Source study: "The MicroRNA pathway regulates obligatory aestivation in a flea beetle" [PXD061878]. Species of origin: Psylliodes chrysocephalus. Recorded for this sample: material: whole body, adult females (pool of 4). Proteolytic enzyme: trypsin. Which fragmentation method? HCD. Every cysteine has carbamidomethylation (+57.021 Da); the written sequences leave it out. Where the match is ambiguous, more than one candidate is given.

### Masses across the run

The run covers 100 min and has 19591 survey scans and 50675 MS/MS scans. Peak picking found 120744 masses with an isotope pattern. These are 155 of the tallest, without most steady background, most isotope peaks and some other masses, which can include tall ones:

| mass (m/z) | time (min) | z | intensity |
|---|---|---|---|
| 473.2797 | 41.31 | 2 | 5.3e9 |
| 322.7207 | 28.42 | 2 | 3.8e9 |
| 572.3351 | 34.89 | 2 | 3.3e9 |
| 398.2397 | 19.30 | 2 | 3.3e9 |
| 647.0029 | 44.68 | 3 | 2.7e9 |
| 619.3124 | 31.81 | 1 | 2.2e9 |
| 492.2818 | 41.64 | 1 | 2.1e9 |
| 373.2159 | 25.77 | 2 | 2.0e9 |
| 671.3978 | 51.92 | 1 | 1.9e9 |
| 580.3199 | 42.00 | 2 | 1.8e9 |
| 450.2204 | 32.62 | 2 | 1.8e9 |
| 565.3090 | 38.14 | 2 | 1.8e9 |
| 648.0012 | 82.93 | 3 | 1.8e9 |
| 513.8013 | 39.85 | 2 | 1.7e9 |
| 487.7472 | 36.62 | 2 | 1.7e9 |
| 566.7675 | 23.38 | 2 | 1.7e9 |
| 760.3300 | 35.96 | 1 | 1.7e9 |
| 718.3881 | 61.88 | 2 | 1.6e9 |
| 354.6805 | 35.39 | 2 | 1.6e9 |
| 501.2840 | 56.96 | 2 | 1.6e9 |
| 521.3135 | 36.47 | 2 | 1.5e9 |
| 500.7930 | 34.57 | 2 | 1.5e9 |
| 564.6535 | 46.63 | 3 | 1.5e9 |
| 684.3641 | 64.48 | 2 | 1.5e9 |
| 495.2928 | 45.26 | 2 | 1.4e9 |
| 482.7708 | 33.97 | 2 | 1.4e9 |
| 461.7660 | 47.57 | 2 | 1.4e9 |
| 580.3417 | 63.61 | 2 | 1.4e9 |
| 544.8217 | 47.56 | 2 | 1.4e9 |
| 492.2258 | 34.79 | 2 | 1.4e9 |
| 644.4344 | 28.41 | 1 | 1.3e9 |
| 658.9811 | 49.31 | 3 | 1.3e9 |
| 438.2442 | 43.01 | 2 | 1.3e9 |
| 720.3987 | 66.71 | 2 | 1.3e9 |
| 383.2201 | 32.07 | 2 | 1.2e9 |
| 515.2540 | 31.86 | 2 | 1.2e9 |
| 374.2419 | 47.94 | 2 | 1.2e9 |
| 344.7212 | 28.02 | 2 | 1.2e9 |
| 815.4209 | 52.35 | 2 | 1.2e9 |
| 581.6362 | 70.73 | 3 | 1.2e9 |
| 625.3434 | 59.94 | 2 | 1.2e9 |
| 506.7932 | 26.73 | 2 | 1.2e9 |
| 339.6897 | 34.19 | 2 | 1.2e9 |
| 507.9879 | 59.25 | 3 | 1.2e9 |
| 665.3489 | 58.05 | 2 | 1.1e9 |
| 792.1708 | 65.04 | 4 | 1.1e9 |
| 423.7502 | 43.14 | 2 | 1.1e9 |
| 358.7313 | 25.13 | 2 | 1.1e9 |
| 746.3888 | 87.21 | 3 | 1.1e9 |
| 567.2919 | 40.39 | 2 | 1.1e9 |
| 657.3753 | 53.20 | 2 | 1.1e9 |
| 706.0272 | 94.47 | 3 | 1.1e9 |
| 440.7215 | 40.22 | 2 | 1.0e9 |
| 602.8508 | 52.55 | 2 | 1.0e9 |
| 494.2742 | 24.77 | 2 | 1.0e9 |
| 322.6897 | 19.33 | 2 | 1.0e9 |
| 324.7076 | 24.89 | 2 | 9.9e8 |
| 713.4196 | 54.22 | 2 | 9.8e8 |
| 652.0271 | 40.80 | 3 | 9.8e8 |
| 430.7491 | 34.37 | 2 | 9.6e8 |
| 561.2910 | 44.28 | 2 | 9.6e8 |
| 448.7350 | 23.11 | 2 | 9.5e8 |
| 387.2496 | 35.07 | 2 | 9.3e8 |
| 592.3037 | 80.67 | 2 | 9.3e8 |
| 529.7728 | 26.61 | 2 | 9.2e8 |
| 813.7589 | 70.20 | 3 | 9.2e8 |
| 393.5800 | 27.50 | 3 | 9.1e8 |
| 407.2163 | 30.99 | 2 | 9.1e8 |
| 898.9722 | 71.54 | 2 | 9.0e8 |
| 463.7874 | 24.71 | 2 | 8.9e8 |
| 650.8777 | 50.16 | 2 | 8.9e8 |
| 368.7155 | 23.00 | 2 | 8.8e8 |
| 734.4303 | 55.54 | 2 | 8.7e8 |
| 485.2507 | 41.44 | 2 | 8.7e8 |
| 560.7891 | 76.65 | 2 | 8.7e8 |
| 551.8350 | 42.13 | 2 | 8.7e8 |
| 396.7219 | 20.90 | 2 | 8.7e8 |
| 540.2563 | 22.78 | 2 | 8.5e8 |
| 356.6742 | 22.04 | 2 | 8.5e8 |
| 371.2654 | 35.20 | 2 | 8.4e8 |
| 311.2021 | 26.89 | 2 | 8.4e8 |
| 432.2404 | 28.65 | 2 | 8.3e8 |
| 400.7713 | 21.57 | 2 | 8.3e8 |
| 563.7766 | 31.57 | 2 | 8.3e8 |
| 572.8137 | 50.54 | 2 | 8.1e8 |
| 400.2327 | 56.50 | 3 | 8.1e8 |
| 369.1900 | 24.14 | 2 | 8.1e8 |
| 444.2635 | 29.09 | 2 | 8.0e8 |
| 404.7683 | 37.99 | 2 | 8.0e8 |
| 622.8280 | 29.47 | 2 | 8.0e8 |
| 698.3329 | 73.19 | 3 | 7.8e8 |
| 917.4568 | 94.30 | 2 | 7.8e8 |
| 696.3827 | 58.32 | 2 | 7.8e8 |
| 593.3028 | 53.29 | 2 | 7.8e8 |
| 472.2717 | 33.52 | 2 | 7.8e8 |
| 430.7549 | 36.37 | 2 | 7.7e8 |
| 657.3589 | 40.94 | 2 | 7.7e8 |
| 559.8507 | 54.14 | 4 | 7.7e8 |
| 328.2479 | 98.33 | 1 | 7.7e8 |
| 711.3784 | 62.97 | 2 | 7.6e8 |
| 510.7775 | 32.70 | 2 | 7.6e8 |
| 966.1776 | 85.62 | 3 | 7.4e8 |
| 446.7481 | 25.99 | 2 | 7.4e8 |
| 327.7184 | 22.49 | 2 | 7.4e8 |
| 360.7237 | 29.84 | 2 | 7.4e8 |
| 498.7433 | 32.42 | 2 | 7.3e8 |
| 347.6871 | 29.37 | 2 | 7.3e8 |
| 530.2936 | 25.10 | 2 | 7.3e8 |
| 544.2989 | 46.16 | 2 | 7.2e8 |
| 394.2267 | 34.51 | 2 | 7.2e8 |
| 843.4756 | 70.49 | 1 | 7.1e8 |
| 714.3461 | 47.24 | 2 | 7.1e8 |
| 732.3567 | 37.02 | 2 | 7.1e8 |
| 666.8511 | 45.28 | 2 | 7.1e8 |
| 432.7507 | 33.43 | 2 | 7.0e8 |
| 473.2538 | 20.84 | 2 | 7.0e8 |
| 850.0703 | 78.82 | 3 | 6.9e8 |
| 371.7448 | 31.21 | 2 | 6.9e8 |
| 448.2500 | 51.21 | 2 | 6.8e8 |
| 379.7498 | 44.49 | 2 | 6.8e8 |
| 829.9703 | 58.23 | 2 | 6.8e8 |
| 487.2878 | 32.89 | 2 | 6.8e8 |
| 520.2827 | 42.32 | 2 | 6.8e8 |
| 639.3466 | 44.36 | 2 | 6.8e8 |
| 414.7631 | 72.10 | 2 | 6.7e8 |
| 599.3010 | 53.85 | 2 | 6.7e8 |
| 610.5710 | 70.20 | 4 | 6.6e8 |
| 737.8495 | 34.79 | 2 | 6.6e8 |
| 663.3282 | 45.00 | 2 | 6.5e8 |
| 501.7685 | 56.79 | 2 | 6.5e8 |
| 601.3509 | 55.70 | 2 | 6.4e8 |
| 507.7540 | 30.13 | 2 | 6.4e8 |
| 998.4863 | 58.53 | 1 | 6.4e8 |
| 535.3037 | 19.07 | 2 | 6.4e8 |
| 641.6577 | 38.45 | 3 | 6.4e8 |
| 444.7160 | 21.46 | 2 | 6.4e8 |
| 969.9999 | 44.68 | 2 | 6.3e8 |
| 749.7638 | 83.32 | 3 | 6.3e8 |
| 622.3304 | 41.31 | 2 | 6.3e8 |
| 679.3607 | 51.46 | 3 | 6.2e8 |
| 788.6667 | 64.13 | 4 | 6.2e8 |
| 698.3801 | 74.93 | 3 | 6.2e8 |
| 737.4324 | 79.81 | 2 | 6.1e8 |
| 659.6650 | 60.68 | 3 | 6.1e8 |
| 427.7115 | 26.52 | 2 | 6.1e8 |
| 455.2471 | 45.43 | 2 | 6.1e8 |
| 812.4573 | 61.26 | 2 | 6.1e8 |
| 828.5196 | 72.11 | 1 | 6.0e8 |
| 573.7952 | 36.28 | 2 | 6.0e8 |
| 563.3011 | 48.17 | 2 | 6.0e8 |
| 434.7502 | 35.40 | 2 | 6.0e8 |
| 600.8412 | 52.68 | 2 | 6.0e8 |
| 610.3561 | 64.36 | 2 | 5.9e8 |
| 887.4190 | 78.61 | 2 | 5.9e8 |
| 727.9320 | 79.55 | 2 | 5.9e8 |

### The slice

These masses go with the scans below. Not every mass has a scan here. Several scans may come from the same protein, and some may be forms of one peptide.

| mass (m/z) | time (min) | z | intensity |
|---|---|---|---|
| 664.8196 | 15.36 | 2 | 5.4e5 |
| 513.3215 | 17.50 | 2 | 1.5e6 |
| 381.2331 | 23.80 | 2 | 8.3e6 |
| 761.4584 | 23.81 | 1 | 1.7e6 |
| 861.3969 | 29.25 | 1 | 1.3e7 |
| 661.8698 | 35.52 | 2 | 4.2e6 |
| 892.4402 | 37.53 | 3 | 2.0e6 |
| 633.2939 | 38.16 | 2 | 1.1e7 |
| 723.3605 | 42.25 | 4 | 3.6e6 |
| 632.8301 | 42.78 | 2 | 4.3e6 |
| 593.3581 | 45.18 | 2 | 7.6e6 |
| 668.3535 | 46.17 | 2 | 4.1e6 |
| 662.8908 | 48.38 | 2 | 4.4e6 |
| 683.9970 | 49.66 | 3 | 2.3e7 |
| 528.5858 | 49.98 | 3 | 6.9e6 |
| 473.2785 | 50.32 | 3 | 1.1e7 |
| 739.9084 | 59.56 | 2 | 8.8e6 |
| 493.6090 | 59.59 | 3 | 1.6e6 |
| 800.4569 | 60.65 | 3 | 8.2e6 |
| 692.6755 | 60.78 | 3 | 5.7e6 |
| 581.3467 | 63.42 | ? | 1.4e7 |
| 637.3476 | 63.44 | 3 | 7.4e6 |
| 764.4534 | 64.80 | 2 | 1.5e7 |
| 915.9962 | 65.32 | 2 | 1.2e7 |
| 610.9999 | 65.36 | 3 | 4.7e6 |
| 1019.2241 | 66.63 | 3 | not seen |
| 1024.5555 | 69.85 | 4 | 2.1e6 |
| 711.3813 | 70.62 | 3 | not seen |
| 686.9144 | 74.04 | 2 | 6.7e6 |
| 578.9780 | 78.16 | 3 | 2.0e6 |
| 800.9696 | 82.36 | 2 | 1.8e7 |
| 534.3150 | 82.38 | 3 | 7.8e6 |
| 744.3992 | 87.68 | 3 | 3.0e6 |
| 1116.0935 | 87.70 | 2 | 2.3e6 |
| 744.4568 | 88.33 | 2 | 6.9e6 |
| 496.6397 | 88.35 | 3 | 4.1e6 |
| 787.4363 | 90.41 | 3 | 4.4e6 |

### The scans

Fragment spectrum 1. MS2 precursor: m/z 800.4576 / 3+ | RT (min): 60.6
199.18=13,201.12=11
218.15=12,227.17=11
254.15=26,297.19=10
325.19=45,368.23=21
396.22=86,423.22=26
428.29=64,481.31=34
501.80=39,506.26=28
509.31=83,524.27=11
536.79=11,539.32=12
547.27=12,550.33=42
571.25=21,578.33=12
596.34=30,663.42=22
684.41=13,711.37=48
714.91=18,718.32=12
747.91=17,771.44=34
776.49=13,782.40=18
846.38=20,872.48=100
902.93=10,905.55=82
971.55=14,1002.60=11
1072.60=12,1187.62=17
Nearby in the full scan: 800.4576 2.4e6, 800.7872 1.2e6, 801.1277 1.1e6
Fragment assignments:
mz,ion
218.15,y2
428.29,y4
684.41,y6
771.44,y7
872.48,y8
971.55,y9
1072.60,y10
536.79,y10 2+
1187.62,y11
747.91,y14 2+
227.17,b2
550.33,b5
663.42,b6
905.55,b8
1002.60,b9
501.80,b9 2+
714.91,b13 2+
201.12,y2-NH3
539.32,y5-NH3
199.18,a2
524.27,internal-PPIDT
Top candidate: ILSVHIIEPPIDTVTSQQPLAK
Match probability: 0.99
Next best: none

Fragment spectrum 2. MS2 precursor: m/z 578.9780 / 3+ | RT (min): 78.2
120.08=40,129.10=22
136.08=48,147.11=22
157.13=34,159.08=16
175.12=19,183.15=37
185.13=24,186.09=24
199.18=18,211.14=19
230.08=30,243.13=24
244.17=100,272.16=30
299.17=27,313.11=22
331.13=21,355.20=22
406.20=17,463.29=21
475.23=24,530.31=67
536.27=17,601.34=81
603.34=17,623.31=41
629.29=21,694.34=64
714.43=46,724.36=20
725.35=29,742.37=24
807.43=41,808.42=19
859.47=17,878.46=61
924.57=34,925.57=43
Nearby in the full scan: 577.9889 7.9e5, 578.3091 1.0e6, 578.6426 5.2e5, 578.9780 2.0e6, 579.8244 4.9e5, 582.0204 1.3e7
Fragment assignments:
mz,ion
147.11,y1
244.17,y2
536.27,y4
623.31,y5
694.34,y6
807.43,y7
878.46,y8
230.08,b2
331.13,b3
629.29,b6
742.37,b7
129.10,y1-H2O
355.20,y3-H2O
313.11,b3-H2O
724.36,b7-H2O
725.35,b7-NH3
157.13,internal-IA-CO
159.08,internal-AS
185.13,internal-IA
186.09,internal-GQ
272.16,internal-TLG
299.17,internal-LGQ
136.08,Imm-Y
Top candidate: DNTLGQIIAIASYEPK picked at isotope +2
Match probability: 0.99
Next best: none

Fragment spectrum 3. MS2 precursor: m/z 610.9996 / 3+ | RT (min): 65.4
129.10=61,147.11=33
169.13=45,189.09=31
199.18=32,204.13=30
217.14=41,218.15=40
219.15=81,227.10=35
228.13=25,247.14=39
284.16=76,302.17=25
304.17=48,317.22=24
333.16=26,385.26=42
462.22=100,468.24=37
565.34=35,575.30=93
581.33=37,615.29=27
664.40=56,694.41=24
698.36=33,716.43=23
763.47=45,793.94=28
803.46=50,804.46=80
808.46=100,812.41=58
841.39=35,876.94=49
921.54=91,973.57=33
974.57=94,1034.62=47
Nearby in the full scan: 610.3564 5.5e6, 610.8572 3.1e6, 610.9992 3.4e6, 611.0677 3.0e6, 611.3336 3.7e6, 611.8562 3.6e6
Fragment assignments:
mz,ion
147.11,y1
204.13,y2
317.22,y3
565.34,y5
664.40,y6
763.47,y7
615.29,b6
841.39,b8
129.10,y1-H2O
973.57,y9-NH3
468.24,b5-H2O
Top candidate: LGSEVEPEVQVVTFIGK
Match probability: 0.99
Next best: none
Apparently also in the isolation window: STLLNILTGYK (2+), giving b2 189.09, b3 302.17, y5 581.33, y6 694.41, y7 808.46, y8 921.54, y9 1034.62

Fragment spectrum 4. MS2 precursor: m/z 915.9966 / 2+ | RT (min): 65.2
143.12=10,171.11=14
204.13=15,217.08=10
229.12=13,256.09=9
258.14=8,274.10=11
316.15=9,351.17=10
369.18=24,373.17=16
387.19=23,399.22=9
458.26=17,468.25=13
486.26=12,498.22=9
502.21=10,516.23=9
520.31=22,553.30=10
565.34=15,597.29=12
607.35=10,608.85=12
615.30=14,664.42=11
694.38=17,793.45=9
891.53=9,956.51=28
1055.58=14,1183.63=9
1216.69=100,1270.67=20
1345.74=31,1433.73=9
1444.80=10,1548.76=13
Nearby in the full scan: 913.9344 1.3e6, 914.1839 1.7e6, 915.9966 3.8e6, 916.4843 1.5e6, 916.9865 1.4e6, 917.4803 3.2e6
Same neutral mass as scan 3, at another charge and at about the same time. Recurring here: scan 3's b6, y2 and y5.
Fragment assignments:
mz,ion
204.13,y2
565.34,y5
891.53,y8
1216.69,y11
608.85,y11 2+
1345.74,y12
1444.80,y13
171.11,b2
258.14,b3
387.19,b4
486.26,b5
615.30,b6
369.18,b4-H2O
468.25,b5-H2O
597.29,b6-H2O
143.12,a2
458.26,a5
217.08,internal-SE
229.12,internal-EV
256.09,internal-GSE-H2O
274.10,internal-GSE
316.15,internal-SEV
373.17,internal-GSEV
553.30,internal-PEVQV
Top candidate: LGSEVEPEVQVVTFIGK
Match probability: 0.99
Next best: none
Apparently also in the isolation window: GLIDYSQVYVSSPYIK (2+), giving b4 399.22, y4 520.31, y6 694.38, y7 793.45, y8 956.51, y9 1055.58, y10 1183.63, y11 1270.67, y12 1433.73, y13 1548.76

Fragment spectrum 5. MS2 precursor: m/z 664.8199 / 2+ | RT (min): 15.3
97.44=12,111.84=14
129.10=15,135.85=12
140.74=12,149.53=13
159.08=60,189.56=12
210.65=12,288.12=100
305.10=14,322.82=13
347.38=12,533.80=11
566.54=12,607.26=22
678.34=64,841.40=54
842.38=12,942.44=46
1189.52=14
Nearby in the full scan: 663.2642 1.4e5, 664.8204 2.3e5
Fragment assignments:
mz,ion
678.34,y6
841.40,y7
942.44,y8
159.08,b2
288.12,b3
129.10,y1-H2O
Top candidate: TGEVTYSTQTNK
Match probability: 0.90
Next best: none

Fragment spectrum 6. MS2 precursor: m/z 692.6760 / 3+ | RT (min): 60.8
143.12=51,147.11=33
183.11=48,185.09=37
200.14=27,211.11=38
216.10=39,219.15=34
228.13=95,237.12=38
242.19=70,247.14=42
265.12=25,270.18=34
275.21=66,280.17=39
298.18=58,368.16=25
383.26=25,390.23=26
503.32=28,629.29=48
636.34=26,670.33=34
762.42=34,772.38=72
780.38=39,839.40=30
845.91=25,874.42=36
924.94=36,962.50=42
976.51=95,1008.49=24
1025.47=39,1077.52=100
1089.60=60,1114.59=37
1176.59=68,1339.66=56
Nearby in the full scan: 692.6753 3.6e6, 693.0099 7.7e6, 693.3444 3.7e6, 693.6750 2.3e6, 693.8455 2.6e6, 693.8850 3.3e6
Fragment assignments:
mz,ion
147.11,y1
275.21,y2
390.23,y3
503.32,y4
762.42,y6
962.50,y8
1077.52,y9
1176.59,y10
1339.66,y11
670.33,y11 2+
772.38,y13 2+
845.91,y14 2+
874.42,y15 2+
924.94,y16 2+
228.13,b2
211.11,b2-NH3
200.14,a2
216.10,internal-NT
368.16,internal-GFY
Top candidate: INTGFGFYVDAECVLDKK
Match probability: 0.99
Next best: none

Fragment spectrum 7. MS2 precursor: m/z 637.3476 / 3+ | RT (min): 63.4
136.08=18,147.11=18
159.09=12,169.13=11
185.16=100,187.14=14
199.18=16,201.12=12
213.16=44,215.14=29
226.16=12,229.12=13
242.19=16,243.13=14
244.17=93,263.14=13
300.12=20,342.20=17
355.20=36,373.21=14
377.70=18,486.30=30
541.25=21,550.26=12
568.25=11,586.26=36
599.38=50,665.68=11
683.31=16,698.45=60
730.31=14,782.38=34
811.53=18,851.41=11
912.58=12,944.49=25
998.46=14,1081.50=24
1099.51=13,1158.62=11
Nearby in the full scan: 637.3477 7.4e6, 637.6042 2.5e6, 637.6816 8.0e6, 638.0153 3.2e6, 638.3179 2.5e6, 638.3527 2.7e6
Fragment assignments:
mz,ion
147.11,y1
244.17,y2
373.21,y3
486.30,y4
599.38,y5
698.45,y6
811.53,y7
912.58,y8
586.26,b5
683.31,b6
782.38,b7
998.46,b9
1099.51,b10
550.26,b10 2+
226.16,y2-H2O
355.20,y3-H2O
568.25,b5-H2O
851.41,b8-H2O
1081.50,b10-H2O
541.25,b10-H2O 2+
185.16,internal-LV-CO
187.14,internal-TL-CO
201.12,internal-LD-CO
213.16,internal-LV
215.14,internal-TL
229.12,internal-LD
243.13,internal-IE
136.08,Imm-Y
Top candidate: YGHLDPVSETLVIIEPK
Match probability: 0.99
Next best: none

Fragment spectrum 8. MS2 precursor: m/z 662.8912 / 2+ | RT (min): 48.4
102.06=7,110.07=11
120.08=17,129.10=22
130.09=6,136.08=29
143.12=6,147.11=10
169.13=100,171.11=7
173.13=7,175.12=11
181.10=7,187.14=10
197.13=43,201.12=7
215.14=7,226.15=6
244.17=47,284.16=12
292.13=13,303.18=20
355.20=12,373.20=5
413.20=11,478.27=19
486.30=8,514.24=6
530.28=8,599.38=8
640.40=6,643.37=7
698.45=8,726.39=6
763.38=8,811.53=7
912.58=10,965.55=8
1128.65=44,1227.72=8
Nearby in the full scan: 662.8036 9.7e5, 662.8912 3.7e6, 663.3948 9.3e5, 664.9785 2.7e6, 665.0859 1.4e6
Against scan 7, the neutral mass is about 585.25 Da lighter. Shared peaks include scan 7's y1, y2, y4, y5, y6, y7 and y8. Moved by the same mass: that scan's b7 to 197.13 (b2 here), b9 to 413.20 (b4 here).
Fragment assignments:
mz,ion
147.11,y1
244.17,y2
486.30,y4
599.38,y5
698.45,y6
811.53,y7
912.58,y8
1128.65,y10
1227.72,y11
197.13,b2
284.16,b3
413.20,b4
129.10,y1-H2O
130.09,y1-NH3
226.15,y2-H2O
355.20,y3-H2O
169.13,a2
187.14,internal-TL-CO
215.14,internal-TL
102.06,Imm-E
Top candidate: PVSETLVIIEPK
Match probability: 0.99
Next best: none

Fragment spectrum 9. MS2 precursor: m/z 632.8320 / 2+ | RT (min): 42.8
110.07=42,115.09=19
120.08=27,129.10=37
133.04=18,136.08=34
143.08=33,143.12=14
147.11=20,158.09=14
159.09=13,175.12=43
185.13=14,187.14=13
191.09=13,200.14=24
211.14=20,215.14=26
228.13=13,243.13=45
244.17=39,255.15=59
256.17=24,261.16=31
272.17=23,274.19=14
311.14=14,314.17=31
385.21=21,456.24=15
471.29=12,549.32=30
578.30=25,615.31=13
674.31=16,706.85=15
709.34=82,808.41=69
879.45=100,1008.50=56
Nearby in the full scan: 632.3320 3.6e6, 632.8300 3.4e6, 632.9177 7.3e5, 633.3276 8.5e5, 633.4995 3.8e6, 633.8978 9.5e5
Fragment assignments:
mz,ion
175.12,y1
274.19,y2
549.32,y4
709.34,y5
808.41,y6
879.45,y7
1008.50,y8
143.08,b2
256.17,b3
385.21,b4
456.24,b5
158.09,y1-NH3
115.09,a2
185.13,internal-AL
200.14,internal-QV-CO
215.14,internal-LE-CO
228.13,internal-QV
243.13,internal-LE
314.17,internal-ALE
120.08,Imm-F
133.04,Imm-C(cam)
Top candidate: AALEAVCFQVR picked at isotope +1
Match probability: 0.90
Next best: none

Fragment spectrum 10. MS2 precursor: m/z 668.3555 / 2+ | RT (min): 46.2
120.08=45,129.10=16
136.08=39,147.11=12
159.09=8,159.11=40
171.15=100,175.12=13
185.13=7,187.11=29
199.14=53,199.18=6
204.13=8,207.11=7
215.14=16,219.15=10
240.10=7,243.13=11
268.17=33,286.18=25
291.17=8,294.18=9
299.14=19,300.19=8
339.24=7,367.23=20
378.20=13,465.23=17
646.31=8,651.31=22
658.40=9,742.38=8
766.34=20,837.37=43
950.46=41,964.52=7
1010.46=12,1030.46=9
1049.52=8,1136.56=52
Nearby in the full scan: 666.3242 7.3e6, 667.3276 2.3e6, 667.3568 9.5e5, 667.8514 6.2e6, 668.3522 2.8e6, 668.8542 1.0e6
Fragment assignments:
mz,ion
147.11,y1
204.13,y2
291.17,y3
378.20,y4
465.23,y5
651.31,y6
766.34,y7
837.37,y8
950.46,y9
1049.52,y10
1136.56,y11
199.14,b2
286.18,b3
129.10,y1-H2O
187.11,y2-NH3
268.17,b3-H2O
367.23,b4-H2O
171.15,a2
185.13,internal-LA
300.19,internal-SVL
159.09,Imm-W
Top candidate: VVSVLADWSSSGK picked at isotope +1
Match probability: 0.99
Next best: none

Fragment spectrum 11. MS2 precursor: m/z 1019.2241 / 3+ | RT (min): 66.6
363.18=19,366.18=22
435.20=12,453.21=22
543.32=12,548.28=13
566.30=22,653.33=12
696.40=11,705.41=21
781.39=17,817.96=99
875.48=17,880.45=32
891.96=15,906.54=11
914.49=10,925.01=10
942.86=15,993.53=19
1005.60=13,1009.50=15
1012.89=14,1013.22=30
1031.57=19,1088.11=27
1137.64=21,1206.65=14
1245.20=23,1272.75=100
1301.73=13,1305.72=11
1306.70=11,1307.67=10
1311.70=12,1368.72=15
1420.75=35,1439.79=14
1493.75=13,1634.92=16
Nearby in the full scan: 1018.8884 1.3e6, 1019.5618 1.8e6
Fragment assignments:
mz,ion
906.54,y8
1005.60,y9
1272.75,y12
705.41,y13 2+
1634.92,y15
817.96,y15 2+
875.48,y16 2+
925.01,y17 2+
1031.57,y19 2+
1088.11,y20 2+
1137.64,y21 2+
1245.20,y23 2+
1301.73,y24 2+
942.86,y26 3+
366.18,b3
453.21,b4
566.30,b5
653.33,b6
781.39,b7
880.45,b8
993.53,b9
1206.65,b11
1305.72,b12
1420.75,b13
891.96,b16 2+
696.40,y13-H2O 2+
435.20,b4-H2O
548.28,b5-H2O
1012.89,precursor-H2O 3+
1013.22,precursor-NH3 3+
363.18,internal-PQH
Top candidate: IDHSLSQVINVVDPQHPAVVITTITTTR picked at isotope +1
Match probability: 0.99
Next best: none

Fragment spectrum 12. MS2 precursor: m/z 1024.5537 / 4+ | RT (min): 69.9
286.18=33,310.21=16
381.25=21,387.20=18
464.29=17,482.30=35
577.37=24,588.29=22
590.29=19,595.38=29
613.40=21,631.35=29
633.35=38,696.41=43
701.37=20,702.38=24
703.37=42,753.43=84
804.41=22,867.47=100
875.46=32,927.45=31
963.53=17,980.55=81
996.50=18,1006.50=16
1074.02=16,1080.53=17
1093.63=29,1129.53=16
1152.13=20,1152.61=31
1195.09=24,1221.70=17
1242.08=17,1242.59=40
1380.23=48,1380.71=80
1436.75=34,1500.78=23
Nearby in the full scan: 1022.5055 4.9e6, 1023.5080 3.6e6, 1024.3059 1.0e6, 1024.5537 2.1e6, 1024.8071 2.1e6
Fragment assignments:
mz,ion
387.20,y3
696.41,y6
753.43,y7
867.47,y8
980.55,y9
1093.63,y10
1221.70,y11
286.18,b3
613.40,b6
1152.13,b22 2+
1380.23,b27 2+
1436.75,b28 2+
1500.78,b29 2+
963.53,y9-NH3
381.25,b4-H2O
482.30,b5-H2O
595.38,b6-H2O
310.21,internal-PVI
Top candidate: LATITIIDPATGKQETVQGHIDPSSGQIQILNGPVIDPR picked at isotope +2
Match probability: 0.85
Next best: none

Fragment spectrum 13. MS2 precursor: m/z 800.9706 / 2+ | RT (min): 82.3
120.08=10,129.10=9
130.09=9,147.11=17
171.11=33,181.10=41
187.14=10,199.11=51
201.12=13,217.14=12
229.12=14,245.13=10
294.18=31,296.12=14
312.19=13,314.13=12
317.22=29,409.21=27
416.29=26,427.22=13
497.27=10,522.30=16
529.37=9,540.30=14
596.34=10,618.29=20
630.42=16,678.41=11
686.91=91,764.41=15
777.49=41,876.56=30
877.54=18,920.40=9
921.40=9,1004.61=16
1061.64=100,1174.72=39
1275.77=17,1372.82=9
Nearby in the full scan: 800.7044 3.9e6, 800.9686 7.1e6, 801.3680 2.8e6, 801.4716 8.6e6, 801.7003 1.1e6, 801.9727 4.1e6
Fragment assignments:
mz,ion
147.11,y1
317.22,y3
416.29,y4
529.37,y5
630.42,y6
777.49,y7
876.56,y8
1004.61,y9
1061.64,y10
1174.72,y11
1275.77,y12
1372.82,y13
686.91,y13 2+
229.12,b2
427.22,b4
540.30,b5
129.10,y1-H2O
130.09,y1-NH3
409.21,b4-H2O
522.30,b5-H2O
201.12,a2
171.11,internal-LG
181.10,internal-PT-H2O
199.11,internal-PT
294.18,internal-PTL-H2O
296.12,internal-DPT-H2O
312.19,internal-PTL
314.13,internal-DPT
497.27,internal-PTLGQ
596.34,internal-PTLGQV
120.08,Imm-F
Top candidate: LDPTLGQVFTIVGLK
Match probability: 0.99
Next best: none

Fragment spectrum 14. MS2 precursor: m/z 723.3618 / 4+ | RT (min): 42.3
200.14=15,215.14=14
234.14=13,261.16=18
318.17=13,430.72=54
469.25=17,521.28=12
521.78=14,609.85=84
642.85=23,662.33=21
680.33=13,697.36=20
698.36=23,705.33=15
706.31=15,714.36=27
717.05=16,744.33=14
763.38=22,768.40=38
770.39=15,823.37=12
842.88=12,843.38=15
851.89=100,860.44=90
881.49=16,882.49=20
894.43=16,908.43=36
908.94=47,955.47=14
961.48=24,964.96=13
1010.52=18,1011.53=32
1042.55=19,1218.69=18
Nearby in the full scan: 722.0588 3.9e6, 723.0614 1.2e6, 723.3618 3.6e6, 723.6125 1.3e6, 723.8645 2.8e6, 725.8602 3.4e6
Fragment assignments:
mz,ion
234.14,y2
662.33,y6
763.38,y7
860.44,y8
430.72,y8 2+
961.48,y9
823.37,b15 2+
851.89,b16 2+
908.43,b17 2+
842.88,b16-H2O 2+
843.38,b16-NH3 2+
215.14,internal-LT
908.94,b17 2+ isotope
Top candidate: TNQLDLEHGHVDQSAGILTPTGEIESK picked at isotope +1
Match probability: 0.90
Next best: none

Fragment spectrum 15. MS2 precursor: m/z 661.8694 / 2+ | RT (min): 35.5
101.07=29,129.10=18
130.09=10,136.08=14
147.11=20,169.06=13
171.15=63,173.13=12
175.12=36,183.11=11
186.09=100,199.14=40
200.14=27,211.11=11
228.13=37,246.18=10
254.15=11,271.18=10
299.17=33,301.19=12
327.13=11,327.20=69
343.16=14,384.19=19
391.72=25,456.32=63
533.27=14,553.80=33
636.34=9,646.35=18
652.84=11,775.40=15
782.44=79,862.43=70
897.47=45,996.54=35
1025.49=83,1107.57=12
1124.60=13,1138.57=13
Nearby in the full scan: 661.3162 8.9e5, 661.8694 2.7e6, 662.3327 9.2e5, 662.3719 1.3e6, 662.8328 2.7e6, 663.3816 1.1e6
Fragment assignments:
mz,ion
147.11,y1
246.18,y2
456.32,y4
782.44,y7
391.72,y7 2+
897.47,y8
996.54,y9
1124.60,y10
199.14,b2
327.20,b3
129.10,y1-H2O
130.09,y1-NH3
1107.57,y10-NH3
553.80,y10-H2O 2+
171.15,a2
200.14,internal-VQ-CO
228.13,internal-VQ
343.16,internal-QVD
636.34,internal-PNDPLV
101.07,Imm-Q
Top candidate: VVQVDPNDPLVK
Match probability: 0.99
Next best: none

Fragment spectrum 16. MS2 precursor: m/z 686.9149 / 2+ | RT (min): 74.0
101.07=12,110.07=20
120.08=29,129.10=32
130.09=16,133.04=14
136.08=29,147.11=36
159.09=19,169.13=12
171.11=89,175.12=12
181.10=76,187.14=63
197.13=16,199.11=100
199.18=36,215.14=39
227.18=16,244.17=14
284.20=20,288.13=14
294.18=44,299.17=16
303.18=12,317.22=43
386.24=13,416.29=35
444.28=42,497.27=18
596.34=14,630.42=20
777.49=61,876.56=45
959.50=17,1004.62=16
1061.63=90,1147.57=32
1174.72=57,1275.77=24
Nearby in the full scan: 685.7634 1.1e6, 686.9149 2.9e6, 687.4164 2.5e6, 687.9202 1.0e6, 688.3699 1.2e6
Against scan 13, the neutral mass is about 228.11 Da lighter. The peaks in common include scan 13's y4, y6, y7, y8, y9, y10, y11 and y12. Moved by the same mass: that scan's b4 to 199.11 (b2 here).
Fragment assignments:
mz,ion
147.11,y1
317.22,y3
416.29,y4
630.42,y6
777.49,y7
876.56,y8
1004.62,y9
1061.63,y10
1174.72,y11
1275.77,y12
199.11,b2
497.27,b5
596.34,b6
129.10,y1-H2O
130.09,y1-NH3
181.10,b2-H2O
294.18,b3-H2O
171.11,a2
284.20,a3
187.14,internal-TL-CO
197.13,internal-TL-H2O
215.14,internal-TL
299.17,internal-LGQ
101.07,Imm-Q
120.08,Imm-F
Top candidate: PTLGQVFTIVGLK
Match probability: 0.99
Next best: none

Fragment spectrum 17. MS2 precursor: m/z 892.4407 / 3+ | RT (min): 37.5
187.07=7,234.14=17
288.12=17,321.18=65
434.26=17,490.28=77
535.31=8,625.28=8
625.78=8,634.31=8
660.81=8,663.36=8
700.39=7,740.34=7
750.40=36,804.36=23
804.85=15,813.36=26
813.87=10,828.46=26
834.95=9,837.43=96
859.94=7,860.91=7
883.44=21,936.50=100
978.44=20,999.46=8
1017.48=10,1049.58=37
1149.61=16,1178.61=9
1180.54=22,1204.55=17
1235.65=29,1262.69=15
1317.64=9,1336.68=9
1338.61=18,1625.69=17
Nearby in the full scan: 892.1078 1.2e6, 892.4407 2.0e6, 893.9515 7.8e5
Fragment assignments:
mz,ion
234.14,y2
321.18,y3
434.26,y4
535.31,y5
663.36,y6
750.40,y7
837.43,y8
936.50,y9
1049.58,y10
1178.61,y11
1235.65,y12
1336.68,y13
1017.48,b10
1180.54,b11
1338.61,b13
1625.69,b16
813.36,b16 2+
999.46,b10-H2O
625.28,b12-H2O 2+
625.78,b12-NH3 2+
660.81,b13-H2O 2+
740.34,b15-NH3 2+
804.36,b16-H2O 2+
804.85,b16-NH3 2+
860.91,b17-H2O 2+
187.07,internal-GE
288.12,internal-TGE
Top candidate: KVNLTSDDGSYSATGEIVSSQTISSK picked at isotope +1
Match probability: 0.99
Next best: none

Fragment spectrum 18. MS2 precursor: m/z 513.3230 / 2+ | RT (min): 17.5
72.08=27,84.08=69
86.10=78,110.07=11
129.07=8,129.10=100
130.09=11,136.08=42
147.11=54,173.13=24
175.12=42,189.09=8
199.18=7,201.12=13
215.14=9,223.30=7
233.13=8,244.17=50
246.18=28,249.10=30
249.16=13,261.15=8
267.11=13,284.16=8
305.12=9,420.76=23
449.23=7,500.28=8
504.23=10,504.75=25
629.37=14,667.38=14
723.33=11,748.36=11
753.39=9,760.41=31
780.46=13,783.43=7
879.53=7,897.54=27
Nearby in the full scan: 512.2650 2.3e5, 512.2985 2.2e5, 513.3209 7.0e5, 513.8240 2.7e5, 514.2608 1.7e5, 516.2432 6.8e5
Fragment assignments:
mz,ion
147.11,y1
246.18,y2
420.76,y8 2+
897.54,y9
667.38,b7
780.46,b8
879.53,b9
129.10,y1-H2O
130.09,y1-NH3
72.08,Imm-V
84.08,Imm-K-NH3
86.10,Imm-L/I
Top candidate: KGPSTPVIVK
Match probability: 0.98
Next best: none

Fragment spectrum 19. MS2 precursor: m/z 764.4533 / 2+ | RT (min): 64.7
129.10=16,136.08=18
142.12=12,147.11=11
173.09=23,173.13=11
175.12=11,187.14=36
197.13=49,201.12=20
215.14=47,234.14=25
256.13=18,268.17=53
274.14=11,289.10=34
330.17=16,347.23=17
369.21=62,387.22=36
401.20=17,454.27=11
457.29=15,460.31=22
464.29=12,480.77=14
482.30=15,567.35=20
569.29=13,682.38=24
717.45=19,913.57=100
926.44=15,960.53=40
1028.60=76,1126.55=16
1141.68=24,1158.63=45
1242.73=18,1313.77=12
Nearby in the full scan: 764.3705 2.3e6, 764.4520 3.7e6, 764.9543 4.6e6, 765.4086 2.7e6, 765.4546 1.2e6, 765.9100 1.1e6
Fragment assignments:
mz,ion
147.11,y1
234.14,y2
347.23,y3
460.31,y4
717.45,y7
913.57,y9
457.29,y9 2+
1028.60,y10
1141.68,y11
1242.73,y12
1313.77,y13
215.14,b2
387.22,b4
129.10,y1-H2O
197.13,b2-H2O
268.17,b3-H2O
369.21,b4-H2O
482.30,b5-H2O
187.14,a2
173.09,internal-TA
173.13,internal-IS-CO
201.12,internal-IS
256.13,internal-TAT-H2O
274.14,internal-TAT
330.17,internal-TID
401.20,internal-ATID
567.35,internal-PVSGII
Top candidate: LTATIDPVSGIIISK
Match probability: 0.99
Next best: none

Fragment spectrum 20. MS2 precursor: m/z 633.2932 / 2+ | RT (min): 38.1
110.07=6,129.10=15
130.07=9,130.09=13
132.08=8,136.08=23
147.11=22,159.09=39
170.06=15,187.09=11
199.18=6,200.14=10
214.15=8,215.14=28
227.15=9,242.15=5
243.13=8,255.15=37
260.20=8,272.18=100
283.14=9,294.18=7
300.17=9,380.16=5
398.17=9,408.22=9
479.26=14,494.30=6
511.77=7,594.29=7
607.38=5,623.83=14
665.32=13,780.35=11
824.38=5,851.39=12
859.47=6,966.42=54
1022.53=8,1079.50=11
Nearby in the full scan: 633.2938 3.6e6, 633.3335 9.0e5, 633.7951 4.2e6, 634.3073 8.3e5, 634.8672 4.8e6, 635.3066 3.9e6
Fragment assignments:
mz,ion
147.11,y1
294.18,y2
408.22,y3
479.26,y4
594.29,y5
665.32,y6
780.35,y7
851.39,y8
966.42,y9
1079.50,y10
300.17,b2
129.10,y1-H2O
130.09,y1-NH3
272.18,a2
159.09,Imm-W
Top candidate: WIDADADANFK
Match probability: 0.99
Next best: none
Apparently also in the isolation window: ELYDHLAYLK (2+), giving b2 243.13, y2 260.20, y4 494.30, y5 607.38, y7 859.47, y8 1022.53

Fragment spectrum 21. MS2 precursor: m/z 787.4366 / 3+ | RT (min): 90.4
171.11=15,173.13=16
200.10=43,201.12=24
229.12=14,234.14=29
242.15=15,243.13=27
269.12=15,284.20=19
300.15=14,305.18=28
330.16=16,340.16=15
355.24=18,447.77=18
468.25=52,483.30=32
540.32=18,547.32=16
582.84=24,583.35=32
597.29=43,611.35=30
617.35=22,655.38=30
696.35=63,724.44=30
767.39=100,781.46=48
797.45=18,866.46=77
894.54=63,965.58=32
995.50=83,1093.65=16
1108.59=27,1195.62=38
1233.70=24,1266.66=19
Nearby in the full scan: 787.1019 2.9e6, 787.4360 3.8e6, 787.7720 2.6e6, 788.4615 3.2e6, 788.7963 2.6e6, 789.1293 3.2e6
Fragment assignments: none
Top candidate: unknown

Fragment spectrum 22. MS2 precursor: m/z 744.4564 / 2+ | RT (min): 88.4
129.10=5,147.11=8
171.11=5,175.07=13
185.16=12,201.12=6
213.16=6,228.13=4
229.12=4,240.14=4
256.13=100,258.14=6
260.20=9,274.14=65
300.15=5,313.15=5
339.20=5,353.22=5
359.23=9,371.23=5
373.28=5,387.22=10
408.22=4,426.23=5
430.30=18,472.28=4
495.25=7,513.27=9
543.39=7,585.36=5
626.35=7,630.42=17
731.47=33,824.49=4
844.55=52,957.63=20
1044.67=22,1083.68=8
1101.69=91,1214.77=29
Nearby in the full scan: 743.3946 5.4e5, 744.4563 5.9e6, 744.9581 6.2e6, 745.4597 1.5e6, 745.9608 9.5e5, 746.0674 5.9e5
Fragment assignments:
mz,ion
147.11,y1
260.20,y2
373.28,y3
430.30,y4
543.39,y5
630.42,y6
731.47,y7
844.55,y8
957.63,y9
1044.67,y10
1101.69,y11
1214.77,y12
175.07,b2
274.14,b3
387.22,b4
129.10,y1-H2O
1083.68,y11-H2O
256.13,b3-H2O
426.23,b5-H2O
513.27,b6-H2O
626.35,b7-H2O
359.23,a4
171.11,internal-IG
185.16,internal-VI-CO
201.12,internal-SI
213.16,internal-VI
240.14,internal-IGS-H2O
258.14,internal-IGS
371.23,internal-IGSI
Top candidate: SSVIGSILTSLGLLK
Match probability: 0.99
Next best: none

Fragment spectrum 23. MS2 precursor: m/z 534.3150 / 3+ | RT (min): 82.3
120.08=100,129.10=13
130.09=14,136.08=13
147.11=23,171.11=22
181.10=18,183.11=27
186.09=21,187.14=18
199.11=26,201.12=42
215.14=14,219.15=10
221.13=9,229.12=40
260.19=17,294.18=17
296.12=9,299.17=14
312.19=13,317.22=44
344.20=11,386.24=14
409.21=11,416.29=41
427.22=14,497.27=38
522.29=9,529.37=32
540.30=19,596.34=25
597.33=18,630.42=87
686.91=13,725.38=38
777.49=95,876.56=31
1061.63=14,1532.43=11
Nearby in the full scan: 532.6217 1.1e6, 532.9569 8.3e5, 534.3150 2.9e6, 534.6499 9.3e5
The same neutral mass as scan 13, at another charge and at about the same time. The peaks in common include that scan's y3, y4, y5, y6, y7, y8, y10 and y13 2+.
Fragment assignments:
mz,ion
147.11,y1
260.19,y2
317.22,y3
416.29,y4
529.37,y5
630.42,y6
777.49,y7
876.56,y8
1061.63,y10
686.91,y13 2+
229.12,b2
427.22,b4
540.30,b5
597.33,b6
725.38,b7
129.10,y1-H2O
130.09,y1-NH3
409.21,b4-H2O
522.29,b5-H2O
201.12,a2
171.11,internal-LG
181.10,internal-PT-H2O
186.09,internal-GQ
187.14,internal-TL-CO
199.11,internal-PT
215.14,internal-TL
294.18,internal-PTL-H2O
299.17,internal-LGQ
312.19,internal-PTL
497.27,internal-PTLGQ
596.34,internal-PTLGQV
120.08,Imm-F
Top candidate: LDPTLGQVFTIVGLK
Match probability: 0.99
Next best: none

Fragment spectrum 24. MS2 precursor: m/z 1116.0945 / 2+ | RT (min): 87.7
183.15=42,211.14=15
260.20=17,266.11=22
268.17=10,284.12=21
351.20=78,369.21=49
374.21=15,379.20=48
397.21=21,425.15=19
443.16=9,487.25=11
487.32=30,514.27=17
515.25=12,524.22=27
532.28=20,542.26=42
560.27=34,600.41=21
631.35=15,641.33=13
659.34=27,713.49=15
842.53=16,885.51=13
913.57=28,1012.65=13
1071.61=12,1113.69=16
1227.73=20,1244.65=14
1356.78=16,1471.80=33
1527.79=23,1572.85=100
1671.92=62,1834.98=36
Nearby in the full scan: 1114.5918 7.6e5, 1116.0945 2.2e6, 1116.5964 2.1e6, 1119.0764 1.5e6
Fragment assignments:
mz,ion
260.20,y2
487.32,y4
600.41,y5
713.49,y6
842.53,y7
913.57,y8
1012.65,y9
1113.69,y10
1227.73,y11
1356.78,y12
1471.80,y13
1572.85,y14
1671.92,y15
1834.98,y16
284.12,b3
397.21,b4
560.27,b5
659.34,b6
266.11,b3-H2O
379.20,b4-H2O
542.26,b5-H2O
641.33,b6-H2O
369.21,a4
532.28,a5
631.35,a6
183.15,internal-PI-CO
211.14,internal-PI
268.17,internal-GPI
374.21,internal-PIY
Top candidate: EGPIYVTDENTVAEIINILK
Match probability: 0.99
Next best: none

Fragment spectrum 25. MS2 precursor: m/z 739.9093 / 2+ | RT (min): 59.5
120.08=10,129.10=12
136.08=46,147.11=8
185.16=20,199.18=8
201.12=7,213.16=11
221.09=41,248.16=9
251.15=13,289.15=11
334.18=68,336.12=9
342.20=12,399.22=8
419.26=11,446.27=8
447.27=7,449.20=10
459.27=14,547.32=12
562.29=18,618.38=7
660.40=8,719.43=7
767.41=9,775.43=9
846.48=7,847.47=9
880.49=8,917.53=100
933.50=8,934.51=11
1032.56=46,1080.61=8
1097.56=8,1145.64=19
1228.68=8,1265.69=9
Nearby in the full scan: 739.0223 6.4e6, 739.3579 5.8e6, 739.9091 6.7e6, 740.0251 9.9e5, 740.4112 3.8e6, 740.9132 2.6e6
Fragment assignments:
mz,ion
147.11,y1
248.16,y2
618.38,y6
719.43,y7
917.53,y9
459.27,y9 2+
1032.56,y10
1145.64,y11
221.09,b2
334.18,b3
562.29,b5
129.10,y1-H2O
201.12,internal-SL
342.20,internal-LLD
399.22,internal-GLLD
136.08,Imm-Y
Top candidate: YGLLDPTTGSLITK
Match probability: 0.99
Next best: none

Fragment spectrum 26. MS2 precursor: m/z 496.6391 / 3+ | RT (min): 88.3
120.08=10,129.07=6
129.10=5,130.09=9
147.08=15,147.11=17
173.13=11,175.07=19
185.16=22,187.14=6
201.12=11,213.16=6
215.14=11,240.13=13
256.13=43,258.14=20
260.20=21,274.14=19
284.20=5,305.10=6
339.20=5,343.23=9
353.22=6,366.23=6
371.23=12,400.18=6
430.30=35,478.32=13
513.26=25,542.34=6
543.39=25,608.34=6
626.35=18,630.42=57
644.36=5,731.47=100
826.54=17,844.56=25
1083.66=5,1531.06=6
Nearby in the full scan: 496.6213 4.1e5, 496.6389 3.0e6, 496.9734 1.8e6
The same neutral mass as scan 22, in a different charge state and at about the same time. Shared peaks include scan 22's b3, y1, y2, y4, y5, y6, y7 and y8.
Fragment assignments:
mz,ion
147.11,y1
260.20,y2
187.14,y3 2+
430.30,y4
543.39,y5
630.42,y6
731.47,y7
366.23,y7 2+
844.56,y8
175.07,b2
274.14,b3
644.36,b7
129.10,y1-H2O
130.09,y1-NH3
826.54,y8-H2O
1083.66,y11-H2O
542.34,y11-H2O 2+
256.13,b3-H2O
513.26,b6-H2O
626.35,b7-H2O
147.08,a2
173.13,internal-SI-CO
185.16,internal-VI-CO
201.12,internal-SI
213.16,internal-VI
215.14,internal-LT
240.13,internal-IGS-H2O
258.14,internal-IGS
284.20,internal-LGL
371.23,internal-IGSI
Top candidate: SSVIGSILTSLGLLK
Match probability: 0.99
Next best: none

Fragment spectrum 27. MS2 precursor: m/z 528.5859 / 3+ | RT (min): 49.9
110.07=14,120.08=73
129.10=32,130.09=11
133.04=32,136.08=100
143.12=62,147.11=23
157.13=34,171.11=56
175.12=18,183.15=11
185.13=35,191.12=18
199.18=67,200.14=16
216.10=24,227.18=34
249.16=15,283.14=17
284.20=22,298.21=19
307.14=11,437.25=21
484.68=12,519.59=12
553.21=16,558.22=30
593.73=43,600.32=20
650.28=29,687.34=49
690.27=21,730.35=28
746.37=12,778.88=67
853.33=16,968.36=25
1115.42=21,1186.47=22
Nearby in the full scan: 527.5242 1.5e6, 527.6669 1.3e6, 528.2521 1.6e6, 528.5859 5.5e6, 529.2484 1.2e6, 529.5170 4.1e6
Fragment assignments:
mz,ion
147.11,y1
307.14,y2
553.21,y4
690.27,y5
853.33,y6
968.36,y7
484.68,y7 2+
1115.42,y8
558.22,y8 2+
1186.47,y9
593.73,y9 2+
650.28,y10 2+
171.11,b2
284.20,b3
129.10,y1-H2O
130.09,y1-NH3
143.12,a2
157.13,internal-AI-CO
185.13,internal-AI
199.18,internal-IL-CO
227.18,internal-IL
298.21,internal-AIL
110.07,Imm-H
120.08,Imm-F
133.04,Imm-C(cam)
136.08,Imm-Y
Top candidate: VAILAFDYHDMCK picked at isotope +1
Match probability: 0.99
Next best: none

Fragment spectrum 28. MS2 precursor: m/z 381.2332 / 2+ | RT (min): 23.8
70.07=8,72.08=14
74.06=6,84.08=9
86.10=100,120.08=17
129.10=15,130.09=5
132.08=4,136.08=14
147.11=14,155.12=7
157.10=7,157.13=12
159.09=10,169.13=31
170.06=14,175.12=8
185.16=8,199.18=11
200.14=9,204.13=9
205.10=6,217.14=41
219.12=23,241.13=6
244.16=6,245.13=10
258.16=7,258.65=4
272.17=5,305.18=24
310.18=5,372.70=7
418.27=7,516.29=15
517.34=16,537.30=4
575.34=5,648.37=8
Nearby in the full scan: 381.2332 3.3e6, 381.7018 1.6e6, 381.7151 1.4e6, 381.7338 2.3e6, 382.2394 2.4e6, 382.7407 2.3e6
Fragment assignments:
mz,ion
147.11,y1
204.13,y2
305.18,y3
418.27,y4
517.34,y5
648.37,y6
245.13,b2
129.10,y1-H2O
130.09,y1-NH3
217.14,a2
72.08,Imm-V
74.06,Imm-T
84.08,Imm-K-NH3
86.10,Imm-L/I
Top candidate: IMVITGK
Match probability: 0.99
Next best: none

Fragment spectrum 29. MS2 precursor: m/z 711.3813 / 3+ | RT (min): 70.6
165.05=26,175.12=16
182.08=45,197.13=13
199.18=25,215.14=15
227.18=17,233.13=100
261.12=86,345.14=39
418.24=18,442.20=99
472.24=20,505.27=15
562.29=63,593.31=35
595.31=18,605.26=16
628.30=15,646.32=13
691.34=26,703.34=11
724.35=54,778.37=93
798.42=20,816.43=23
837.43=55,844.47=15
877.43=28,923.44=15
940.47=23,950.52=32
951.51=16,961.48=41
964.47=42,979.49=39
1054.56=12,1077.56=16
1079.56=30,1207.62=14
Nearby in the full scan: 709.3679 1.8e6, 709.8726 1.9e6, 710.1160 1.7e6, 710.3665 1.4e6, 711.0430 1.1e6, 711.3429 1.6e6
Fragment assignments:
mz,ion
175.12,y1
418.24,y4
505.27,y5
562.29,y6
691.34,y7
778.37,y8
877.43,y9
964.47,y10
1077.56,y11
227.18,b2
940.47,b9
923.44,b9-NH3
199.18,a2
Top candidate: LLNAGNVEELLSVSEGSGVSR picked at isotope +2
Match probability: 0.85
Next best: none

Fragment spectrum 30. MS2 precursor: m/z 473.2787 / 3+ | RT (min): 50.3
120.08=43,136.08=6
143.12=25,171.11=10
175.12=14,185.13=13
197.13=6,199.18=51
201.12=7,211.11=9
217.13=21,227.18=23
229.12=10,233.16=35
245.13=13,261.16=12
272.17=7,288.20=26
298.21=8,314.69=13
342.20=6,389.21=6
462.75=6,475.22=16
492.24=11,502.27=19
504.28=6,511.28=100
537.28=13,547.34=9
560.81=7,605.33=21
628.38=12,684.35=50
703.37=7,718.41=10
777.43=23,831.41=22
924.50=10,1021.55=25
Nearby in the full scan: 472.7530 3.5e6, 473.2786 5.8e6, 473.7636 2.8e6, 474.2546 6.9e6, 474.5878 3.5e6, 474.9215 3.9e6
Fragment assignments:
mz,ion
175.12,y1
272.17,y2
547.34,y4
777.43,y6
389.21,y6 2+
924.50,y7
462.75,y7 2+
1021.55,y8
511.28,y8 2+
560.81,y9 2+
227.18,b2
298.21,b3
502.27,y8-H2O 2+
199.18,a2
143.12,internal-AV-CO
171.11,internal-AV
185.13,internal-LA
197.13,internal-VP
217.13,internal-PF-CO
245.13,internal-PF
120.08,Imm-F
Top candidate: ILAVPFTEFKPR
Match probability: 0.99
Next best: none

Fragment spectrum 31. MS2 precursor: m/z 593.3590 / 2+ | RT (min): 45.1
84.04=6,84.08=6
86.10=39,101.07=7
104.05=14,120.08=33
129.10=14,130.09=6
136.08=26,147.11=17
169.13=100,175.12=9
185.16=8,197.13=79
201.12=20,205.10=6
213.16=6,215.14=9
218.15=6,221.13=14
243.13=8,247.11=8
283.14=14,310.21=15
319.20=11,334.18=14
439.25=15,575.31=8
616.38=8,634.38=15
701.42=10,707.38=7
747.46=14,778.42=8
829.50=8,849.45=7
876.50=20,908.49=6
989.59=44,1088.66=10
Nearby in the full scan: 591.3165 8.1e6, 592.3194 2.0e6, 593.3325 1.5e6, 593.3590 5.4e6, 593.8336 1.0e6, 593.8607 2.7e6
Fragment assignments:
mz,ion
147.11,y1
218.15,y2
319.20,y3
634.38,y6
747.46,y7
876.50,y8
989.59,y9
1088.66,y10
197.13,b2
310.21,b3
439.25,b4
129.10,y1-H2O
130.09,y1-NH3
201.12,y2-NH3
169.13,a2
185.16,internal-VL-CO
213.16,internal-VL
215.14,internal-IT
243.13,internal-LE
84.04,Imm-E-H2O
84.08,Imm-K-NH3
86.10,Imm-L/I
Top candidate: PVLEITTITAK
Match probability: 0.99
Next best: none

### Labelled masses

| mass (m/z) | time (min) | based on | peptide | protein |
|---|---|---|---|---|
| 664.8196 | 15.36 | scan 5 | TGEVTYSTQTNK | Moesin/ezrin/radixin homolog 1 (A0A9P0D1A4) |
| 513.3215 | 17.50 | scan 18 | KGPSTPVIVK | Moesin/ezrin/radixin homolog 1 (A0A9P0D1A4) |
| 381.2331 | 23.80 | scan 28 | IMVITGK | Moesin/ezrin/radixin homolog 1 (A0A9P0D1A4) |
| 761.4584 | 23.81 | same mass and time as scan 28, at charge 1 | IMVITGK | Moesin/ezrin/radixin homolog 1 (A0A9P0D1A4) |
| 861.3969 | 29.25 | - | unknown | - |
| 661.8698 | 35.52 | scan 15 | VVQVDPNDPLVK | Moesin/ezrin/radixin homolog 1 (A0A9P0D1A4) |
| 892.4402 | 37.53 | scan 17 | KVNLTSDDGSYSATGEIVSSQTISSK picked at isotope +1 | Moesin/ezrin/radixin homolog 1 (A0A9P0D1A4) |
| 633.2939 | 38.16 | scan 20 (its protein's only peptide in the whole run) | WIDADADANFK | Uncharacterized protein (A0A9P0CU03) (rests on one peptide) |
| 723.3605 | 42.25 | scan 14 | TNQLDLEHGHVDQSAGILTPTGEIESK picked at isotope +1 | Moesin/ezrin/radixin homolog 1 (A0A9P0D1A4) |
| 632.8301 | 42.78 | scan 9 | AALEAVCFQVR picked at isotope +1 | - |
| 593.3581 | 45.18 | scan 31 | PVLEITTITAK | Moesin/ezrin/radixin homolog 1 (A0A9P0D1A4) |
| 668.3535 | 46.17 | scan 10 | VVSVLADWSSSGK picked at isotope +1 | RAP domain-containing protein (A0A9P0G4P3) |
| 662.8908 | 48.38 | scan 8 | PVSETLVIIEPK | Moesin/ezrin/radixin homolog 1 (A0A9P0D1A4) |
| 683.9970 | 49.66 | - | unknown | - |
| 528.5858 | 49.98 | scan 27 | VAILAFDYHDMCK picked at isotope +1 | RAP domain-containing protein (A0A9P0G4P3) |
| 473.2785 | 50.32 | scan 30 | ILAVPFTEFKPR | RAP domain-containing protein (A0A9P0G4P3) |
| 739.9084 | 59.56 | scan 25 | YGLLDPTTGSLITK | Moesin/ezrin/radixin homolog 1 (A0A9P0D1A4) |
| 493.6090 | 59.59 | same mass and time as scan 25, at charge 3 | YGLLDPTTGSLITK | Moesin/ezrin/radixin homolog 1 (A0A9P0D1A4) |
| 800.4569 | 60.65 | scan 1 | ILSVHIIEPPIDTVTSQQPLAK | Moesin/ezrin/radixin homolog 1 (A0A9P0D1A4) |
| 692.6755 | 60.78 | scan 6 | INTGFGFYVDAECVLDKK | RAP domain-containing protein (A0A9P0G4P3) |
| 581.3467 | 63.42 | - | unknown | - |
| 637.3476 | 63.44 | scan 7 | YGHLDPVSETLVIIEPK | Moesin/ezrin/radixin homolog 1 (A0A9P0D1A4) |
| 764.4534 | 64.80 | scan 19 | LTATIDPVSGIIISK | Moesin/ezrin/radixin homolog 1 (A0A9P0D1A4) |
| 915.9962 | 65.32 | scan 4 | LGSEVEPEVQVVTFIGK | Moesin/ezrin/radixin homolog 1 (A0A9P0D1A4) |
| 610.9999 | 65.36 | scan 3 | LGSEVEPEVQVVTFIGK | Moesin/ezrin/radixin homolog 1 (A0A9P0D1A4) |
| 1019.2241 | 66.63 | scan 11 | IDHSLSQVINVVDPQHPAVVITTITTTR picked at isotope +1 | Moesin/ezrin/radixin homolog 1 (A0A9P0D1A4) |
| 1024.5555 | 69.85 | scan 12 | LATITIIDPATGKQETVQGHIDPSSGQIQILNGPVIDPR picked at isotope +2 | Moesin/ezrin/radixin homolog 1 (A0A9P0D1A4) |
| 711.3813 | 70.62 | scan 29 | LLNAGNVEELLSVSEGSGVSR picked at isotope +2 | RAP domain-containing protein (A0A9P0G4P3) |
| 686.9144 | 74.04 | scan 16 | PTLGQVFTIVGLK | Moesin/ezrin/radixin homolog 1 (A0A9P0D1A4) |
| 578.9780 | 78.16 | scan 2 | DNTLGQIIAIASYEPK picked at isotope +2 | Moesin/ezrin/radixin homolog 1 (A0A9P0D1A4) |
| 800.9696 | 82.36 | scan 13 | LDPTLGQVFTIVGLK | Moesin/ezrin/radixin homolog 1 (A0A9P0D1A4) |
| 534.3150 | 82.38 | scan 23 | LDPTLGQVFTIVGLK | Moesin/ezrin/radixin homolog 1 (A0A9P0D1A4) |
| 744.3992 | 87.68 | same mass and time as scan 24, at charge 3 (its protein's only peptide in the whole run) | EGPIYVTDENTVAEIINILK | Copper homeostasis protein cutC homolog (A0A9P0CGB6) (rests on one peptide) |
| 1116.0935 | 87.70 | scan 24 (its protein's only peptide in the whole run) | EGPIYVTDENTVAEIINILK | Copper homeostasis protein cutC homolog (A0A9P0CGB6) (rests on one peptide) |
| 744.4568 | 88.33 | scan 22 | SSVIGSILTSLGLLK | RAP domain-containing protein (A0A9P0G4P3) |
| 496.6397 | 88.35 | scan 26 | SSVIGSILTSLGLLK | RAP domain-containing protein (A0A9P0G4P3) |
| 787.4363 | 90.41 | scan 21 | unknown | - |

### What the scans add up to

- Scans 1, 2, 3, 4, 5, 7, 8, 11, 12, 13, 14, 15, 16, 17, 18, 19, 23, 25, 28 and 31: 18 peptides of Moesin/ezrin/radixin homolog 1 (PSYICH_LOCUS12471, A0A9P0D1A4). These scans cover residues 1116-1142, 1150-1188, 1193-1208, 1254-1268, 1316-1343, 1474-1490, 1529-1550, 1615-1621, 1654-1667, 1702-1716, 1837-1847, 1937-1953, 2230-2241, 2353-2362, 2389-2400 and 2547-2572 of its 2639 residues.
- Scans 6, 10, 22, 26, 27, 29 and 30: 6 peptides of RAP domain-containing protein (PSYICH_LOCUS3204, A0A9P0G4P3). These scans cover residues 92-112, 118-130, 265-279, 447-464, 482-494 and 517-528 of its 547 residues.